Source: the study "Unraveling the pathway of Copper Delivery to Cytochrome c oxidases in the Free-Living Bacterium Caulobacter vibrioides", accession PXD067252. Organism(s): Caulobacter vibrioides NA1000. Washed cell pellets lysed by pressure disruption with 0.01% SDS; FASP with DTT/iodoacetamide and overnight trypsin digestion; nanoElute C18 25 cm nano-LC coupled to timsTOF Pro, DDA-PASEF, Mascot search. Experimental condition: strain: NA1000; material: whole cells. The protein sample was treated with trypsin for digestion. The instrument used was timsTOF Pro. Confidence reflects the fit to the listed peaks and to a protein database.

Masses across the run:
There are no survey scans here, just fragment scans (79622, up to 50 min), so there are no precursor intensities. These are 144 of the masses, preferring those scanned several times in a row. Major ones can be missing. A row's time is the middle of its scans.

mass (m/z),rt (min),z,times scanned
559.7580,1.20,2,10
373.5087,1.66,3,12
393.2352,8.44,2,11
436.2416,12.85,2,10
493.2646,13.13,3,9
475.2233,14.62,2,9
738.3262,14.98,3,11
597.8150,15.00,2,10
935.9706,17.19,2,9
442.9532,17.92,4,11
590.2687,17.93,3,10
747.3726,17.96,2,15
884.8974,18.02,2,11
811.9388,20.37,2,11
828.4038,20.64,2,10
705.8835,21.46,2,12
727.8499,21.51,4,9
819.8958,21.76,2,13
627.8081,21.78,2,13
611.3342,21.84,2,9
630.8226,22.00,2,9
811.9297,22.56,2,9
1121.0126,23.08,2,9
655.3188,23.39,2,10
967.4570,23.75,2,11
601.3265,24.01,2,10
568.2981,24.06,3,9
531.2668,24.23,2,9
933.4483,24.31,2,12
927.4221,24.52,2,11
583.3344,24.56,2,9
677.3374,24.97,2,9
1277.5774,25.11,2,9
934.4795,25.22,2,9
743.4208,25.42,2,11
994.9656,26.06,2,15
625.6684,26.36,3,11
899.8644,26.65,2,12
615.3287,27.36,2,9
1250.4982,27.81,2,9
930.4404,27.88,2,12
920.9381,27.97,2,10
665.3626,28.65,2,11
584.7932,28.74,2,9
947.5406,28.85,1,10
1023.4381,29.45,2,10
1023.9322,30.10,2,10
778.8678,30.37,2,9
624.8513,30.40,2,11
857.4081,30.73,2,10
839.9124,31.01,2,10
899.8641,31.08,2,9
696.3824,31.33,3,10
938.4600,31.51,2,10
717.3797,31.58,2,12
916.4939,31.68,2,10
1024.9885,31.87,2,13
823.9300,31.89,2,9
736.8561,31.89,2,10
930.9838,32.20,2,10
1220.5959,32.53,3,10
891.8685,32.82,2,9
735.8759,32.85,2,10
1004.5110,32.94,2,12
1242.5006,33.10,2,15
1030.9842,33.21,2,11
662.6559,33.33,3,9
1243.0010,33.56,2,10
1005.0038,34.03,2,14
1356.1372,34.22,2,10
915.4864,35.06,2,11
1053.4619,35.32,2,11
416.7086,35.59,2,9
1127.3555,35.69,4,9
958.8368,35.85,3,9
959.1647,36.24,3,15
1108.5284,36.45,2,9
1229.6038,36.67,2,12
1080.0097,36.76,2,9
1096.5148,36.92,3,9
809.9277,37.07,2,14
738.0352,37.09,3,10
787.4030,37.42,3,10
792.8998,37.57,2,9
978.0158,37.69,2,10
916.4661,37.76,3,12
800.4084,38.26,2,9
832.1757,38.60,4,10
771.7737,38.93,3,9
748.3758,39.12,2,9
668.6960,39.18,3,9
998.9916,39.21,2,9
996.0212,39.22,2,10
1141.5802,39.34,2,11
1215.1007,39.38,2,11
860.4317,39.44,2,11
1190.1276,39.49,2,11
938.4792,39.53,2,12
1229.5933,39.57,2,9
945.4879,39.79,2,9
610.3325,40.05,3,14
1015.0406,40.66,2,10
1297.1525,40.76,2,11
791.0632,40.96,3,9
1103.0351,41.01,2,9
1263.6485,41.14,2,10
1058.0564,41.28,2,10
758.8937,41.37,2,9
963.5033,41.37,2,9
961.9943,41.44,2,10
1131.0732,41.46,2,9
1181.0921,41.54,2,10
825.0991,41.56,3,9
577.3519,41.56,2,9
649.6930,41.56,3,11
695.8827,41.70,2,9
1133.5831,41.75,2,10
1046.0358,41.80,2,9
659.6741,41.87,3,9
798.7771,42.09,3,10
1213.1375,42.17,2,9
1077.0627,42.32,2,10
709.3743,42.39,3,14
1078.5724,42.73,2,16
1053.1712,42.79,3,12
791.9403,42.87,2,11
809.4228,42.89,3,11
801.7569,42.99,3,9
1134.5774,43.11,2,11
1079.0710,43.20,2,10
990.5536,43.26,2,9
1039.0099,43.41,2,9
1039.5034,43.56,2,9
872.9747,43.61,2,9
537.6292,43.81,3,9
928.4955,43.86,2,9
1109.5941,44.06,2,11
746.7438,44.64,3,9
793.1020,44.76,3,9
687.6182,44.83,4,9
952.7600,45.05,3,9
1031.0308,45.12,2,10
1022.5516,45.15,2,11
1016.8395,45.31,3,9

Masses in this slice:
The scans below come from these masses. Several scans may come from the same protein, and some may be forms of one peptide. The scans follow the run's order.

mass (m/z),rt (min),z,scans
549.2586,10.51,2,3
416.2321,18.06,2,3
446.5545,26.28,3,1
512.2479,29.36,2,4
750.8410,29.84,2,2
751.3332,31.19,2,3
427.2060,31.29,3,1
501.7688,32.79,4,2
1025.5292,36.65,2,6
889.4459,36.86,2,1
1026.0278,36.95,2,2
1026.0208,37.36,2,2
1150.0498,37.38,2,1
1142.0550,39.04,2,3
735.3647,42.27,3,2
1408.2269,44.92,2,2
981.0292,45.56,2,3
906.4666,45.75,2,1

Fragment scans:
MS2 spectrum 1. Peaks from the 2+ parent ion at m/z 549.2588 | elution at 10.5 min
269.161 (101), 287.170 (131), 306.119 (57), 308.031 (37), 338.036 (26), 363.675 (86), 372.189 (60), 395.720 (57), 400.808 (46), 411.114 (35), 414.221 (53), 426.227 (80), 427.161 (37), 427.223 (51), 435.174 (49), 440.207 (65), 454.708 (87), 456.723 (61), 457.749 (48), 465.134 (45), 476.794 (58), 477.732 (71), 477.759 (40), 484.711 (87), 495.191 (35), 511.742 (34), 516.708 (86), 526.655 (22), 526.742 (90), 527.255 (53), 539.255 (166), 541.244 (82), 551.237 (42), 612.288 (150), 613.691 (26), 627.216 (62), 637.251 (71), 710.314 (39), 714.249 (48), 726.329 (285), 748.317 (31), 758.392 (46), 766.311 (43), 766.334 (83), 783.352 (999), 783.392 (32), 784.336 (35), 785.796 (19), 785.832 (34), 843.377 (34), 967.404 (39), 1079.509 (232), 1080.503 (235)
Candidates, best first:
  GSGIGNAN(+0.98)HNR, probability 0.90
  GSGIGNANHN(+0.98)R, probability 0.10
Same sequence; the site is what is uncertain.
Interpreted peaks (top candidate):
- 372.189: b5
- 426.227: y3
- 440.207: y8-NH3++
- 511.742: y10-H2O++
- 539.255: b7-H2O
- 541.244: y4
- 612.288: y5
- 726.329: y6
- 783.352: y7

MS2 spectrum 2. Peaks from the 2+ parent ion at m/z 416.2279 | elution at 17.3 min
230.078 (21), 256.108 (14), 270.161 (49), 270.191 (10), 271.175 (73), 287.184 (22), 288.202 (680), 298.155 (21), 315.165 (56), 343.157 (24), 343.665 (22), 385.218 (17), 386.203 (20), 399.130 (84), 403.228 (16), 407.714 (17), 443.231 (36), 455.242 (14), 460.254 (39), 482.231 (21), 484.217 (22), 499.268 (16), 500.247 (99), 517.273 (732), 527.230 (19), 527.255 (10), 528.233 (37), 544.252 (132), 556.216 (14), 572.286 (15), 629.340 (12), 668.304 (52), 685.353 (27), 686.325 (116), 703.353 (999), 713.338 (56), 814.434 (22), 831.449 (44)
Candidates, best first:
  KWGGDIR, probability 0.99
Interpreted peaks:
- 230.078: int GGD
- 270.191: y2-H2O
- 271.175: y2-NH3
- 287.184: a2
- 288.202: y2
- 298.155: b2-NH3
- 343.665: y6-NH3++
- 385.218: y3-H2O
- 386.203: y3-NH3
- 403.228: y3
- 407.714: p-NH3++
- 443.231: y4-NH3
- 460.254: y4
- 499.268: y5-H2O
- 500.247: y5-NH3
- 517.273: y5
- 527.230: b5-NH3
- 544.252: b5
- 686.325: y6-NH3
- 703.353: y6
- 831.449: p

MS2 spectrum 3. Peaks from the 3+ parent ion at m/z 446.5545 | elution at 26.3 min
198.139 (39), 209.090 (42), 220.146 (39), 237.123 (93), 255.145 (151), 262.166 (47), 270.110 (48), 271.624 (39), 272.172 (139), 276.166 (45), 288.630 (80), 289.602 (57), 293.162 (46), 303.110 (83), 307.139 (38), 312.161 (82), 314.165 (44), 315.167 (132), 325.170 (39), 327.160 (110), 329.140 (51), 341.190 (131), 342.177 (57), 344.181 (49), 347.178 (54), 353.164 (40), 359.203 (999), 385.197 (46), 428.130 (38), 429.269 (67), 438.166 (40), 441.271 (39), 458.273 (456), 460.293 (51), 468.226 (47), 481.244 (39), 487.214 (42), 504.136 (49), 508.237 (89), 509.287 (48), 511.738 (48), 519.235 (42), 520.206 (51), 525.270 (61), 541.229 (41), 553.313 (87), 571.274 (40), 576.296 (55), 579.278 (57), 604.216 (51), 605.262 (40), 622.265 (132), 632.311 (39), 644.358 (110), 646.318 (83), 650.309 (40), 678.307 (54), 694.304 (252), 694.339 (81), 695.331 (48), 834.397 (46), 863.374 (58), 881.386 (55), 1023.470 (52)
Candidates, best first:
  ADKTYDWVSPR, probability 0.99
Interpreted peaks:
- 255.145: y2-NH3
- 272.172: y2
- 314.165: y5-NH3++
- 315.167: b3
- 341.190: y3-H2O
- 342.177: y3-NH3
- 359.203: y3
- 458.273: y4
- 508.237: int DKTY
- 576.296: y9++
- 579.278: b5
- 644.358: y5
- 694.304: b6

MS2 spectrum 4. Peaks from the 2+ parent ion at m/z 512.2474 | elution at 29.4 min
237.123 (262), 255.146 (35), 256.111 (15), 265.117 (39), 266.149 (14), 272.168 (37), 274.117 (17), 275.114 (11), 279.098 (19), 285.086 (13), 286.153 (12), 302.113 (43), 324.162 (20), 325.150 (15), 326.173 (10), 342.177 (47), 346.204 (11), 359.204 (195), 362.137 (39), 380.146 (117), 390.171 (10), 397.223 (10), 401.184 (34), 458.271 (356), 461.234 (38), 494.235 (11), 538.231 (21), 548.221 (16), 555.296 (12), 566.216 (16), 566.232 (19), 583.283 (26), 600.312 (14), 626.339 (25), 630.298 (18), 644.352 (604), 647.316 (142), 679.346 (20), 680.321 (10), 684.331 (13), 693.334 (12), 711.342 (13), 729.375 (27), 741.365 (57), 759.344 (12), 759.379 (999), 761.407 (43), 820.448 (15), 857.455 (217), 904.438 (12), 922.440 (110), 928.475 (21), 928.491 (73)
Relative to scan 3, this peptide measures about 314.16 Da lighter. The peaks in common include that scan's y2, y3, y4 and y5. Shifted by that mass: scan 3's b5 to 265.117 (b2 here), b6 to 380.146 (b3 here).
Candidates, best first:
  TYDWVSPR, probability 0.99
Interpreted peaks:
- 237.123: a2
- 255.146: y2-NH3
- 265.117: b2
- 272.168: y2
- 274.117: int DW-CO
- 279.098: int YD
- 286.153: int WV
- 302.113: int DW
- 342.177: y3-NH3
- 359.204: y3
- 362.137: b3-H2O
- 380.146: b3
- 401.184: int DWV
- 458.271: y4
- 626.339: y5-H2O
- 644.352: y5
- 741.365: y6-H2O
- 759.379: y6
- 904.438: y7-H2O
- 922.440: y7

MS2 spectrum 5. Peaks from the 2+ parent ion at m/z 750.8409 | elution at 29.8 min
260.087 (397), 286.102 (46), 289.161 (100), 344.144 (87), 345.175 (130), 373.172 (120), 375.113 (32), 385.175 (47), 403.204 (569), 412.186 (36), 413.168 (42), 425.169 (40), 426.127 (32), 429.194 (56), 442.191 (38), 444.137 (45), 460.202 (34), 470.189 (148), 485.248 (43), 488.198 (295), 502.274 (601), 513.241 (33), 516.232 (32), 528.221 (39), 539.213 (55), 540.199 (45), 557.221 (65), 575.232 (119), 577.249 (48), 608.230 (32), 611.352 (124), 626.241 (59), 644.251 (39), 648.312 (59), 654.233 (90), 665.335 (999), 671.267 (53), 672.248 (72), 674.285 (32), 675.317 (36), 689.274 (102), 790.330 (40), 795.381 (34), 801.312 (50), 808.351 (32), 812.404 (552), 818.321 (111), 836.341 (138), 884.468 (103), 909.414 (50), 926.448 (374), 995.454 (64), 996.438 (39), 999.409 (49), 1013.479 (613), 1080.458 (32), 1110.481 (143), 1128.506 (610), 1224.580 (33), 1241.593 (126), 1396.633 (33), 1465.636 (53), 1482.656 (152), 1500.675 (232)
Candidates, best first:
  SGDLDSNFYVNNR, probability 0.99
Interpreted peaks:
- 260.087: b3
- 289.161: y2
- 344.144: int DLD
- 345.175: a4
- 373.172: b4
- 403.204: y3
- 460.202: a5
- 470.189: b5-H2O
- 485.248: y4-NH3
- 488.198: b5
- 502.274: y4
- 557.221: b6-H2O
- 575.232: b6
- 648.312: y5-NH3
- 665.335: y5
- 671.267: b7-H2O
- 672.248: b7-NH3
- 689.274: b7
- 795.381: y6-NH3
- 808.351: a8
- 812.404: y6
- 836.341: b8
- 909.414: y7-NH3
- 926.448: y7
- 999.409: b9
- 1013.479: y8
- 1080.458: b10-H2O
- 1128.506: y9
- 1241.593: y10
- 1500.675: p

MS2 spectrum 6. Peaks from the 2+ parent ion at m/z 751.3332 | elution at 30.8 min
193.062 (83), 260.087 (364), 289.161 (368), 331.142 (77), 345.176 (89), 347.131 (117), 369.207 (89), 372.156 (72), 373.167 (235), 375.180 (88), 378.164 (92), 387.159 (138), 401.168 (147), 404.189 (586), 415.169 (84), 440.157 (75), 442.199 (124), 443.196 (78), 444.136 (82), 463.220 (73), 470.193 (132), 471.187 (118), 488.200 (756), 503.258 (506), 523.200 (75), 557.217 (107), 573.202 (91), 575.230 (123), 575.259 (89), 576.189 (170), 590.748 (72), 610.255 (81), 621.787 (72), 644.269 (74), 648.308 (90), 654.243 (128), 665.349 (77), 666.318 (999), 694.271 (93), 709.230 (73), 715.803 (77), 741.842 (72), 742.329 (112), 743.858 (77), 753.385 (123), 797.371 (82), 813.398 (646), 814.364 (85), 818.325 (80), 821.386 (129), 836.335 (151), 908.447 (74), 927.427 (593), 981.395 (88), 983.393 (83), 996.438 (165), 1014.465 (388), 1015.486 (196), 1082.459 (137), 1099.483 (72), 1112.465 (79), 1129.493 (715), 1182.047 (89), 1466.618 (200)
Against scan 5, the neutral mass is about 0.98 Da heavier. Shared peaks include that scan's b3, b4, b5, b6, b8 and y2. Shifted by that mass: scan 5's y3 to 404.189, y4 to 503.258, y5 to 666.318, y6 to 813.398, y7 to 927.427.
Candidates, best first:
  SGDLDSNFYVN(+0.98)NR, probability 0.95
Interpreted peaks:
- 260.087: b3
- 289.161: y2
- 345.176: a4
- 373.167: b4
- 378.164: int YVN(+0.98)
- 387.159: y3-NH3
- 401.168: int GDLD
- 404.189: y3
- 470.193: b5-H2O
- 488.200: b5
- 503.258: y4
- 557.217: b6-H2O
- 575.230: b6
- 621.787: y10++
- 666.318: y5
- 742.329: p-H2O++
- 813.398: y6
- 818.325: b8-H2O
- 836.335: b8
- 927.427: y7
- 981.395: b9-H2O
- 996.438: y8-H2O
- 1014.465: y8
- 1112.465: y9-NH3
- 1129.493: y9

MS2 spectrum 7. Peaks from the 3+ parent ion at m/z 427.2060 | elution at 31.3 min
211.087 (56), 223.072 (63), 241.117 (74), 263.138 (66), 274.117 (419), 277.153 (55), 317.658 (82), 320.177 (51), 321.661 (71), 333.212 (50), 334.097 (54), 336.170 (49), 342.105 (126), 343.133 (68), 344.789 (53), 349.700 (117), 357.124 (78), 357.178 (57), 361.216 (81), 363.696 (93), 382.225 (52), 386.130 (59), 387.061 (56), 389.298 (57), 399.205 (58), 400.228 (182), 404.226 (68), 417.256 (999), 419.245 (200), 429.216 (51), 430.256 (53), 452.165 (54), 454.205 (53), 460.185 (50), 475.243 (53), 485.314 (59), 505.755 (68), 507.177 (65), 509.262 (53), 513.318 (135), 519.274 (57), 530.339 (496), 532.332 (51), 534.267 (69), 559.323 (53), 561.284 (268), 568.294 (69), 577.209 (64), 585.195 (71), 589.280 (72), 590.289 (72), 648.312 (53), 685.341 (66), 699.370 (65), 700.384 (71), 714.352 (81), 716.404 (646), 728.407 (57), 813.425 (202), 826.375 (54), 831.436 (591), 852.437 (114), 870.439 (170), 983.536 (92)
Candidates, best first:
  FDWDGEIGGKR, probability 0.99
Interpreted peaks:
- 349.700: y7-H2O++
- 357.178: int GEIG
- 400.228: y4-NH3
- 417.256: y4
- 509.262: y9++
- 513.318: y5-NH3
- 530.339: y5
- 699.370: y7-NH3
- 716.404: y7
- 813.425: y8-H2O
- 831.436: y8

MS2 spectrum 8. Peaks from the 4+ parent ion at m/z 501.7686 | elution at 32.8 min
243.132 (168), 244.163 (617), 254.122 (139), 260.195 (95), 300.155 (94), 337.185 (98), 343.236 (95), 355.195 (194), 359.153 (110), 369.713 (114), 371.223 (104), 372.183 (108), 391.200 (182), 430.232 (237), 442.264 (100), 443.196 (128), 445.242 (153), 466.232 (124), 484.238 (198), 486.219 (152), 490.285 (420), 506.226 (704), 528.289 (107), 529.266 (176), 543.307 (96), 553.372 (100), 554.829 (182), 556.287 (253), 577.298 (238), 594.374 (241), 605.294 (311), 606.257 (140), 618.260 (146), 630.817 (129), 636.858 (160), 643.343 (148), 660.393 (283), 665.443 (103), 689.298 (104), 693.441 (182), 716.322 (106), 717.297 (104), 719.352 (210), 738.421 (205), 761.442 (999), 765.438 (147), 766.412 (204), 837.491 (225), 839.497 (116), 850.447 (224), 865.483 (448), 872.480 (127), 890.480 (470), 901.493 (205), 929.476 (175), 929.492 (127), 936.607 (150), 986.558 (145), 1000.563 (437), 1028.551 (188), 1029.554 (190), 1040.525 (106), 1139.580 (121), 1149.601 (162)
Candidates, best first:
  FKDDVQYGDNRLPIVPK, probability 0.99
Interpreted peaks:
- 244.163: y2
- 343.236: y3
- 391.200: b3
- 506.226: b4
- 553.372: y5
- 554.829: y10++
- 577.298: a5
- 605.294: b5
- 716.322: b6-NH3
- 929.476: b16++
- 936.607: y8

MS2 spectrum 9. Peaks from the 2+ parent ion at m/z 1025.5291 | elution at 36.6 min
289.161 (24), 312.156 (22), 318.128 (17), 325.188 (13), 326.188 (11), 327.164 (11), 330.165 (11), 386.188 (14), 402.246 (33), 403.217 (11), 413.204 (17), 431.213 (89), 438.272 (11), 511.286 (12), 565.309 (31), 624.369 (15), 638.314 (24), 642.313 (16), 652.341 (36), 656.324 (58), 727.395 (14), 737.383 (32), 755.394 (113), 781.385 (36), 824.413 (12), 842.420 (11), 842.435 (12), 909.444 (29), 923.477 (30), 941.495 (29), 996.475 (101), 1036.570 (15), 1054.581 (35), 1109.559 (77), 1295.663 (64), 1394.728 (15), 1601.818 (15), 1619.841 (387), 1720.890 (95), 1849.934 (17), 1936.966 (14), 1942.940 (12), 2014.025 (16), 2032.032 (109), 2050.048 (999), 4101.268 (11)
Candidates, best first:
  LSETPGAVSVISQESYINR, probability 0.99
Interpreted peaks:
- 289.161: y2
- 312.156: b3-H2O
- 318.128: int SET
- 325.188: int PGAV
- 327.164: int TPGA
- 330.165: b3
- 402.246: y3
- 403.217: a4
- 413.204: b4-H2O
- 431.213: b4
- 511.286: int PGAVSV
- 565.309: y4
- 638.314: b7-H2O
- 652.341: y5
- 656.324: b7
- 727.395: a8
- 737.383: b8-H2O
- 755.394: b8
- 781.385: y6
- 824.413: b9-H2O
- 842.420: b9
- 909.444: y7
- 923.477: b10-H2O
- 941.495: b10
- 996.475: y8
- 1036.570: b11-H2O
- 1054.581: b11
- 1109.559: y9
- 1295.663: y11
- 1394.728: y12
- 1601.818: y15-H2O
- 1619.841: y15
- 1720.890: y16
- 1849.934: y17
- 1936.966: y18
- 2050.048: p

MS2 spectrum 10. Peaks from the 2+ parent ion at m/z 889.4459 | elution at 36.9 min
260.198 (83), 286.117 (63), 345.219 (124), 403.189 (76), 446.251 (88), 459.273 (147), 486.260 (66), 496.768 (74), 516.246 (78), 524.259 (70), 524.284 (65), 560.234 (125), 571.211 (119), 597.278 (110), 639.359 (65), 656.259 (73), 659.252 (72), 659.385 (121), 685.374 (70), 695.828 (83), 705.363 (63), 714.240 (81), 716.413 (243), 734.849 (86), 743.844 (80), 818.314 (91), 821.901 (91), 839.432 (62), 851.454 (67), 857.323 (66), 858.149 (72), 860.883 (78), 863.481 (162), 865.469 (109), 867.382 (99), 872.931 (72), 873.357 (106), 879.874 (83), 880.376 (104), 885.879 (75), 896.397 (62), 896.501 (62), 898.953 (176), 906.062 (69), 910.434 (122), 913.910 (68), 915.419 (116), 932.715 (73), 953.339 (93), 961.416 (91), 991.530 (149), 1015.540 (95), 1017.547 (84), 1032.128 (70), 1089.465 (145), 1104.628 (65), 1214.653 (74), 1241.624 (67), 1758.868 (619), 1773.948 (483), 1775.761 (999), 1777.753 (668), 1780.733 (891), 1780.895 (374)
Candidates, best first:
  SQSQQ(+0.98)NIQFGSLNIGR, probability 0.30
  SQSQ(+0.98)QNIQFGSLNIGR, probability 0.25
  SQ(+0.98)SQQNIQFGSLNIGR, probability 0.25
Same sequence; the site is what is uncertain.
Interpreted peaks (top candidate):
- 345.219: y3
- 459.273: y4
- 560.234: b5
- 656.259: b6-H2O
- 659.385: y6
- 716.413: y7
- 863.481: y8
- 915.419: b8
- 991.530: y9
- 1104.628: y10

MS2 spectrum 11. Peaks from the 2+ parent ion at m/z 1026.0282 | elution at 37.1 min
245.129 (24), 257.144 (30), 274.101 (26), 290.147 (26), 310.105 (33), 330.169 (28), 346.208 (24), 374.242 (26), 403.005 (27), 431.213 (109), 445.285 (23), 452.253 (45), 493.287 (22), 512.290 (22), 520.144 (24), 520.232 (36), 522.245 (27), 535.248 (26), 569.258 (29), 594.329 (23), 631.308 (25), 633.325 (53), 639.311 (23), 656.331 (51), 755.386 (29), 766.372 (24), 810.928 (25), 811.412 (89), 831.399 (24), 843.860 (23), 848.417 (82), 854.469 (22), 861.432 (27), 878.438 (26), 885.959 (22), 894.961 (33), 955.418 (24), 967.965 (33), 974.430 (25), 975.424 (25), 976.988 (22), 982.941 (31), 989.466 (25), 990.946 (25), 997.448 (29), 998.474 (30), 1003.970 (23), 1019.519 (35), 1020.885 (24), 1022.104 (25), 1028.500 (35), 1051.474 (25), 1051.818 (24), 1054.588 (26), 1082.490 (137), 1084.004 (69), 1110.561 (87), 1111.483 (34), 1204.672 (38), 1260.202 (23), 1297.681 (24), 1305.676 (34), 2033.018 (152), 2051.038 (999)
Candidates, best first:
  LSETPGAVSVISQESYIN(+0.98)R, probability 0.35
Interpreted peaks:
- 290.147: y2
- 330.169: b3
- 431.213: b4
- 656.331: b7
- 755.386: b8
- 810.928: y15++
- 861.432: y16++
- 997.448: y8
- 1054.588: b11
- 1110.561: y9
- 2051.038: p

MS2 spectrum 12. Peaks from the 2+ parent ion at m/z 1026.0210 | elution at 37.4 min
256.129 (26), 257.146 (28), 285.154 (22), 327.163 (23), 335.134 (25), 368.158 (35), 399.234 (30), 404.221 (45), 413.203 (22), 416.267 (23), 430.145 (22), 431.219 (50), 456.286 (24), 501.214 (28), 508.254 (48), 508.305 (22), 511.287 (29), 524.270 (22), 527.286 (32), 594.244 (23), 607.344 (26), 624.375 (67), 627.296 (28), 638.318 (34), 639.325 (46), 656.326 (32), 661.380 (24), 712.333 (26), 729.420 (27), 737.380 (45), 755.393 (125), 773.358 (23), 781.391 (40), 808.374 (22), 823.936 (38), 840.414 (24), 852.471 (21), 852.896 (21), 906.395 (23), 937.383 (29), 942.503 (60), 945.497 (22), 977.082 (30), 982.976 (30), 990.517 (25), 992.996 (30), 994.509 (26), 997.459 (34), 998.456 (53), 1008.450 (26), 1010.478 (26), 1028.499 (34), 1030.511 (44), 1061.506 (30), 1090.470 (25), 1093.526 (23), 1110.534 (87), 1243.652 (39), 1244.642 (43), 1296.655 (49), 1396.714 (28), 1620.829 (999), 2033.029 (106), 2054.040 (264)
Against scan 9, this peptide measures about 0.98 Da heavier. Shared peaks include scan 9's b4, b7, b8 and y6. Shifted by that mass: that scan's y8 to 997.459, y9 to 1110.534, y11 to 1296.655, y15 to 1620.829.
Candidates, best first:
  LSETPGAVSVISQ(+0.98)ESYINR, probability 0.85
Interpreted peaks:
- 256.129: int TPG
- 413.203: b4-H2O
- 431.219: b4
- 511.287: int PGAVSV
- 638.318: b7-H2O
- 656.326: b7
- 737.380: b8-H2O
- 755.393: b8
- 781.391: y6
- 997.459: y8
- 1093.526: y9-NH3
- 1110.534: y9
- 1296.655: y11
- 1620.829: y15

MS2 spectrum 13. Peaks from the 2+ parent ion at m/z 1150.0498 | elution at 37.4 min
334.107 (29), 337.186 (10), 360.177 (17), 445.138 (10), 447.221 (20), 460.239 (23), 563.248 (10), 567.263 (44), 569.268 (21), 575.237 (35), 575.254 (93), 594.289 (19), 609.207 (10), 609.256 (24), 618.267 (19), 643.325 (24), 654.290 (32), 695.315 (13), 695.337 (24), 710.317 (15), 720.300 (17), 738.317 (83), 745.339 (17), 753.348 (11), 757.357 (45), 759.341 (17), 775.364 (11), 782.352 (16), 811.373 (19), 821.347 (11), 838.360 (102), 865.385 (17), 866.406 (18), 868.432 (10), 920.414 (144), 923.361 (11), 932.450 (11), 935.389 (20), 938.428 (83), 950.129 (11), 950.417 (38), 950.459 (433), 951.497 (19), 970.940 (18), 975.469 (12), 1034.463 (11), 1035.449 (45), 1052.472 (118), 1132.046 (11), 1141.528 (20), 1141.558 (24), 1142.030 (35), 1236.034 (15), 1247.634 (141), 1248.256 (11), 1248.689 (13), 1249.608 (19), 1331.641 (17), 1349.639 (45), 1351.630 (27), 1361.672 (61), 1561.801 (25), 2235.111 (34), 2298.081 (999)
Candidates, best first:
  GEM(+15.99)LQYTVNPSIPASTFNADK, probability 0.90
Interpreted peaks:
- 334.107: b3
- 447.221: y4
- 575.254: b5
- 594.289: y5
- 695.337: y6
- 710.317: a6
- 720.300: b6-H2O
- 738.317: b6
- 775.364: b7-CH4SO
- 821.347: b7-H2O
- 920.414: b8-H2O
- 932.450: y9-H2O
- 938.428: b8
- 950.459: y9
- 1034.463: b9-H2O
- 1035.449: b9-NH3
- 1052.472: b9
- 1141.528: p-NH3++
- 1142.030: p-NH3++ iso1
- 1247.634: y12
- 1331.641: b12-H2O
- 1349.639: b12
- 1361.672: y13
- 1561.801: y15

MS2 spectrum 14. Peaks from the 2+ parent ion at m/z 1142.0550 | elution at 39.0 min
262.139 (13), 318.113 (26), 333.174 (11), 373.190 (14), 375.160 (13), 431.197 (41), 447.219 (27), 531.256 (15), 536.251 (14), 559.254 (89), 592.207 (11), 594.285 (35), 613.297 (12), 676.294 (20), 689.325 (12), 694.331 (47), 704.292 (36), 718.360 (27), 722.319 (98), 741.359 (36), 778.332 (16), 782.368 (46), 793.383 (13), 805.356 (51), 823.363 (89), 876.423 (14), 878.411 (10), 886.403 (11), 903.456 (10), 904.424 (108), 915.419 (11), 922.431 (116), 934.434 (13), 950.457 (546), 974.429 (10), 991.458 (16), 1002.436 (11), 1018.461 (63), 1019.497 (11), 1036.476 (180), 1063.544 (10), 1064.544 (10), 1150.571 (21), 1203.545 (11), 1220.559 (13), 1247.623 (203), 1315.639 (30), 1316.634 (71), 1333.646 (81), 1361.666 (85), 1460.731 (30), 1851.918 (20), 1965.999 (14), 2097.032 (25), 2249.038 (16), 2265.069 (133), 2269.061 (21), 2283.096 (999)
Relative to scan 13, the neutral mass is about 15.99 Da lighter. Recurring here: scan 13's y4, y5, y9, y12 and y13. Shifted by that mass: that scan's b3 to 318.113, b5 to 559.254, b6 to 722.319, b8 to 922.431, b9 to 1036.476.
Candidates, best first:
  GEMLQYTVNPSIPASTFNADK, probability 0.99
Interpreted peaks:
- 262.139: y2
- 318.113: b3
- 333.174: y3
- 373.190: int MLQ
- 431.197: b4
- 447.219: y4
- 531.256: a5
- 536.251: int MLQY
- 559.254: b5
- 594.285: y5
- 722.319: b6
- 782.368: y7
- 805.356: b7-H2O
- 823.363: b7
- 904.424: b8-H2O
- 922.431: b8
- 950.457: y9
- 1018.461: b9-H2O
- 1036.476: b9
- 1063.544: y10
- 1064.544: y10 iso1
- 1150.571: y11
- 1203.545: b11-NH3
- 1220.559: b11
- 1247.623: y12
- 1315.639: b12-H2O
- 1333.646: b12
- 1361.666: y13
- 1460.731: y14
- 1965.999: y18
- 2097.032: y19
- 2283.096: p

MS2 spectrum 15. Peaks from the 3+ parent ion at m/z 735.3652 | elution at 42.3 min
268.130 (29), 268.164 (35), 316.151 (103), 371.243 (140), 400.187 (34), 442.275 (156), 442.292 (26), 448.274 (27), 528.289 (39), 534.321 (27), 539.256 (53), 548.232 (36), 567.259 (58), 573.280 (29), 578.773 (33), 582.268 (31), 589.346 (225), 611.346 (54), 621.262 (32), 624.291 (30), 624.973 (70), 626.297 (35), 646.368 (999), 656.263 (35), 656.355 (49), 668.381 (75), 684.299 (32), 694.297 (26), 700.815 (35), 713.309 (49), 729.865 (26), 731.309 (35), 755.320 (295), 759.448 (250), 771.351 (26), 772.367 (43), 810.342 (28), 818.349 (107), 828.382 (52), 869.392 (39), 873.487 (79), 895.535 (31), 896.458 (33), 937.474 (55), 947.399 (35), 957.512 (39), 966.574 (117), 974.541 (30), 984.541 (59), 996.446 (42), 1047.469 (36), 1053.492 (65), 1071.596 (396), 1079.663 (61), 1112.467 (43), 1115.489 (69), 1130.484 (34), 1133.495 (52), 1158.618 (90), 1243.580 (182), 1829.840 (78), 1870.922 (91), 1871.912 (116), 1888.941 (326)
Candidates, best first:
  SVEPPNFGSMSPTNIGFAPVR, probability 0.99
Interpreted peaks:
- 268.164: int APV
- 316.151: b3
- 371.243: y3
- 442.275: y4
- 589.346: y5
- 624.291: b6
- 646.368: y6
- 759.448: y7
- 828.382: b8
- 873.487: y8
- 896.458: y17++
- 957.512: y9-NH3
- 974.541: y9
- 1071.596: y10
- 1115.489: b11-H2O
- 1133.495: b11
- 1158.618: y11
- 1870.922: y18-H2O
- 1871.912: y18-NH3
- 1888.941: y18

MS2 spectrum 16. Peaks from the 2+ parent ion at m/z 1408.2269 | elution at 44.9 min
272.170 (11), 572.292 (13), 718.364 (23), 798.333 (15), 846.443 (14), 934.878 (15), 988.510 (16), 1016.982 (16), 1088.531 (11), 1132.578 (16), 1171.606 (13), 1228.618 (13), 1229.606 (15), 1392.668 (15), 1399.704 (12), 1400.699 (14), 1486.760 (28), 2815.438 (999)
Candidates, best first:
  FIVNGSNINQEIPGSLTLAQ(+0.98)FNANPR, probability 0.30
  FIVN(+0.98)GSNINQEIPGSLTLAQFNANPR, probability 0.15
  FIVNGSN(+0.98)INQEIPGSLTLAQFNANPR, probability 0.05
Same sequence; the site is what is uncertain.
Interpreted peaks (top candidate):
- 272.170: y2
- 718.364: y6
- 1132.578: y10
- 1171.606: y22++
- 1228.618: y23++
- 1399.704: p-NH3++
- 1486.760: y14
- 2815.438: p

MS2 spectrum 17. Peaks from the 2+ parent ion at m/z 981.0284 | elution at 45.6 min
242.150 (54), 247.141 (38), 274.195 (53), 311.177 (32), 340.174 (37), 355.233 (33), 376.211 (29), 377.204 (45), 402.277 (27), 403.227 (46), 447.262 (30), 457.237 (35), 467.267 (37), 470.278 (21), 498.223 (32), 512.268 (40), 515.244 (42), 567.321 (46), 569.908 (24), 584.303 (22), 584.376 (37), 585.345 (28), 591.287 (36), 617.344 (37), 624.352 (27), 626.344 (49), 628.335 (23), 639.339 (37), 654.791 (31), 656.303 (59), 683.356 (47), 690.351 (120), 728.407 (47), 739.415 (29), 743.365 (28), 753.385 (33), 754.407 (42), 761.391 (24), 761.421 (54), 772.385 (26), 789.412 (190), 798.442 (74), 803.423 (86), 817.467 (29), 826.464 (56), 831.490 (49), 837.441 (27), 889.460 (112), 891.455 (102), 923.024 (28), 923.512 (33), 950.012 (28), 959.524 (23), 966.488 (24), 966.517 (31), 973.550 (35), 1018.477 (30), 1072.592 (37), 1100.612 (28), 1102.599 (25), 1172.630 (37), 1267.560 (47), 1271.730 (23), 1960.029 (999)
Candidates, best first:
  VFVTDQVAIVAGATWGQAK, probability 0.90
Interpreted peaks:
- 247.141: b2
- 403.227: y4
- 447.262: b4
- 690.351: b6
- 761.391: y7
- 761.421: a7
- 772.385: b7-NH3
- 789.412: b7
- 889.460: y9
- 973.550: b9
- 1072.592: b10
- 1172.630: y12
- 1271.730: y13

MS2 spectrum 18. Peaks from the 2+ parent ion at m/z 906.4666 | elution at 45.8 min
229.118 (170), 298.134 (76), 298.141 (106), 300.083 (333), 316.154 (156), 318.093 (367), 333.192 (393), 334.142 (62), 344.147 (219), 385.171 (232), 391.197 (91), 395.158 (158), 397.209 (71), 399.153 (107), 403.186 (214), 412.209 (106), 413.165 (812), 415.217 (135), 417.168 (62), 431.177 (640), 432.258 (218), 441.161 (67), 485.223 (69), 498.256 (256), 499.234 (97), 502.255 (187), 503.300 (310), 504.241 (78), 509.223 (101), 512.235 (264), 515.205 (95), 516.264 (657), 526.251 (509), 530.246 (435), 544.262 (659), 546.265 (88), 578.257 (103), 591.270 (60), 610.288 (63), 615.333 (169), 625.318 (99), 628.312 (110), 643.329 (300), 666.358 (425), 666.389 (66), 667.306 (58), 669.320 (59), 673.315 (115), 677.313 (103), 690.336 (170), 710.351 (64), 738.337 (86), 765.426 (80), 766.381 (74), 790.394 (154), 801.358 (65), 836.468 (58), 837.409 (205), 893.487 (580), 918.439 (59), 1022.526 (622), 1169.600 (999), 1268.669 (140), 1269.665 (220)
Candidates, best first:
  LDDSLVFEGAVYAVWK, probability 0.99
Interpreted peaks:
- 229.118: b2
- 300.083: int DDS-H2O
- 316.154: a3
- 318.093: int DDS
- 333.192: y2
- 334.142: int FEG
- 344.147: b3
- 391.197: int GAVY
- 413.165: b4-H2O
- 415.217: int DSLV
- 431.177: b4
- 432.258: y3
- 503.300: y4
- 516.264: a5
- 526.251: b5-H2O
- 544.262: b5
- 615.333: a6
- 625.318: b6-H2O
- 643.329: b6
- 666.358: y5
- 765.426: y6
- 790.394: b7
- 836.468: y7
- 893.487: y8
- 1022.526: y9
- 1169.600: y10
- 1268.669: y11

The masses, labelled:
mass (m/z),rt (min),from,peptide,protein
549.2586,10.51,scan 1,GSGIGNAN(+0.98)HNR (site uncertain),TonB dependent receptor (A0A0H3CDK2)
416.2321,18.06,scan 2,KWGGDIR,TonB dependent receptor (A0A0H3CDK2)
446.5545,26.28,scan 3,ADKTYDWVSPR,TonB dependent receptor (A0A0H3CDK2)
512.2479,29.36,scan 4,TYDWVSPR,TonB dependent receptor (A0A0H3CDK2)
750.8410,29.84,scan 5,SGDLDSNFYVNNR,TonB dependent receptor (A0A0H3CDK2)
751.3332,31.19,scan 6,SGDLDSNFYVN(+0.98)NR,TonB dependent receptor (A0A0H3CDK2)
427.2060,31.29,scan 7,FDWDGEIGGKR,TonB dependent receptor (A0A0H3CDK2)
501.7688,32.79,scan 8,FKDDVQYGDNRLPIVPK,TonB dependent receptor (A0A0H3CDK2)
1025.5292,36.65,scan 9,LSETPGAVSVISQESYINR,TonB dependent receptor (A0A0H3CDK2)
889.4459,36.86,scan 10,SQSQQ(+0.98)NIQFGSLNIGR (site uncertain),TonB dependent receptor (A0A0H3CDK2)
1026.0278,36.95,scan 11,LSETPGAVSVISQESYIN(+0.98)R (only a guess),"TonB dependent receptor (A0A0H3CDK2), if the peptide is right"
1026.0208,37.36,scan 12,LSETPGAVSVISQ(+0.98)ESYINR,TonB dependent receptor (A0A0H3CDK2)
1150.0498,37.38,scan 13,GEM(+15.99)LQYTVNPSIPASTFNADK,TonB dependent receptor (A0A0H3CDK2)
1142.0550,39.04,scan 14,GEMLQYTVNPSIPASTFNADK,TonB dependent receptor (A0A0H3CDK2)
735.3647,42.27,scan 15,SVEPPNFGSMSPTNIGFAPVR,TonB dependent receptor (A0A0H3CDK2)
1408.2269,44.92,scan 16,FIVNGSNINQEIPGSLTLAQ(+0.98)FNANPR (only a guess),"TonB dependent receptor (A0A0H3CDK2), if the peptide is right"
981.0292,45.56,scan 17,VFVTDQVAIVAGATWGQAK,TonB dependent receptor (A0A0H3CDK2)
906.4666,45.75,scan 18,LDDSLVFEGAVYAVWK,TonB dependent receptor (A0A0H3CDK2)

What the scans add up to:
- Scans 1, 2, 3, 4, 5, 6, 7, 8, 9, 10, 12, 13, 14, 15, 17 and 18: 13 peptides of TonB dependent receptor (CCNA_03615, A0A0H3CDK2). These scans cover residues 59-77, 97-103, 108-118, 224-239, 302-317, 340-350, 361-373, 398-416, 435-445, 465-485, 516-536 and 567-583 of its 686 residues. Scans 11 and 16 may belong here too.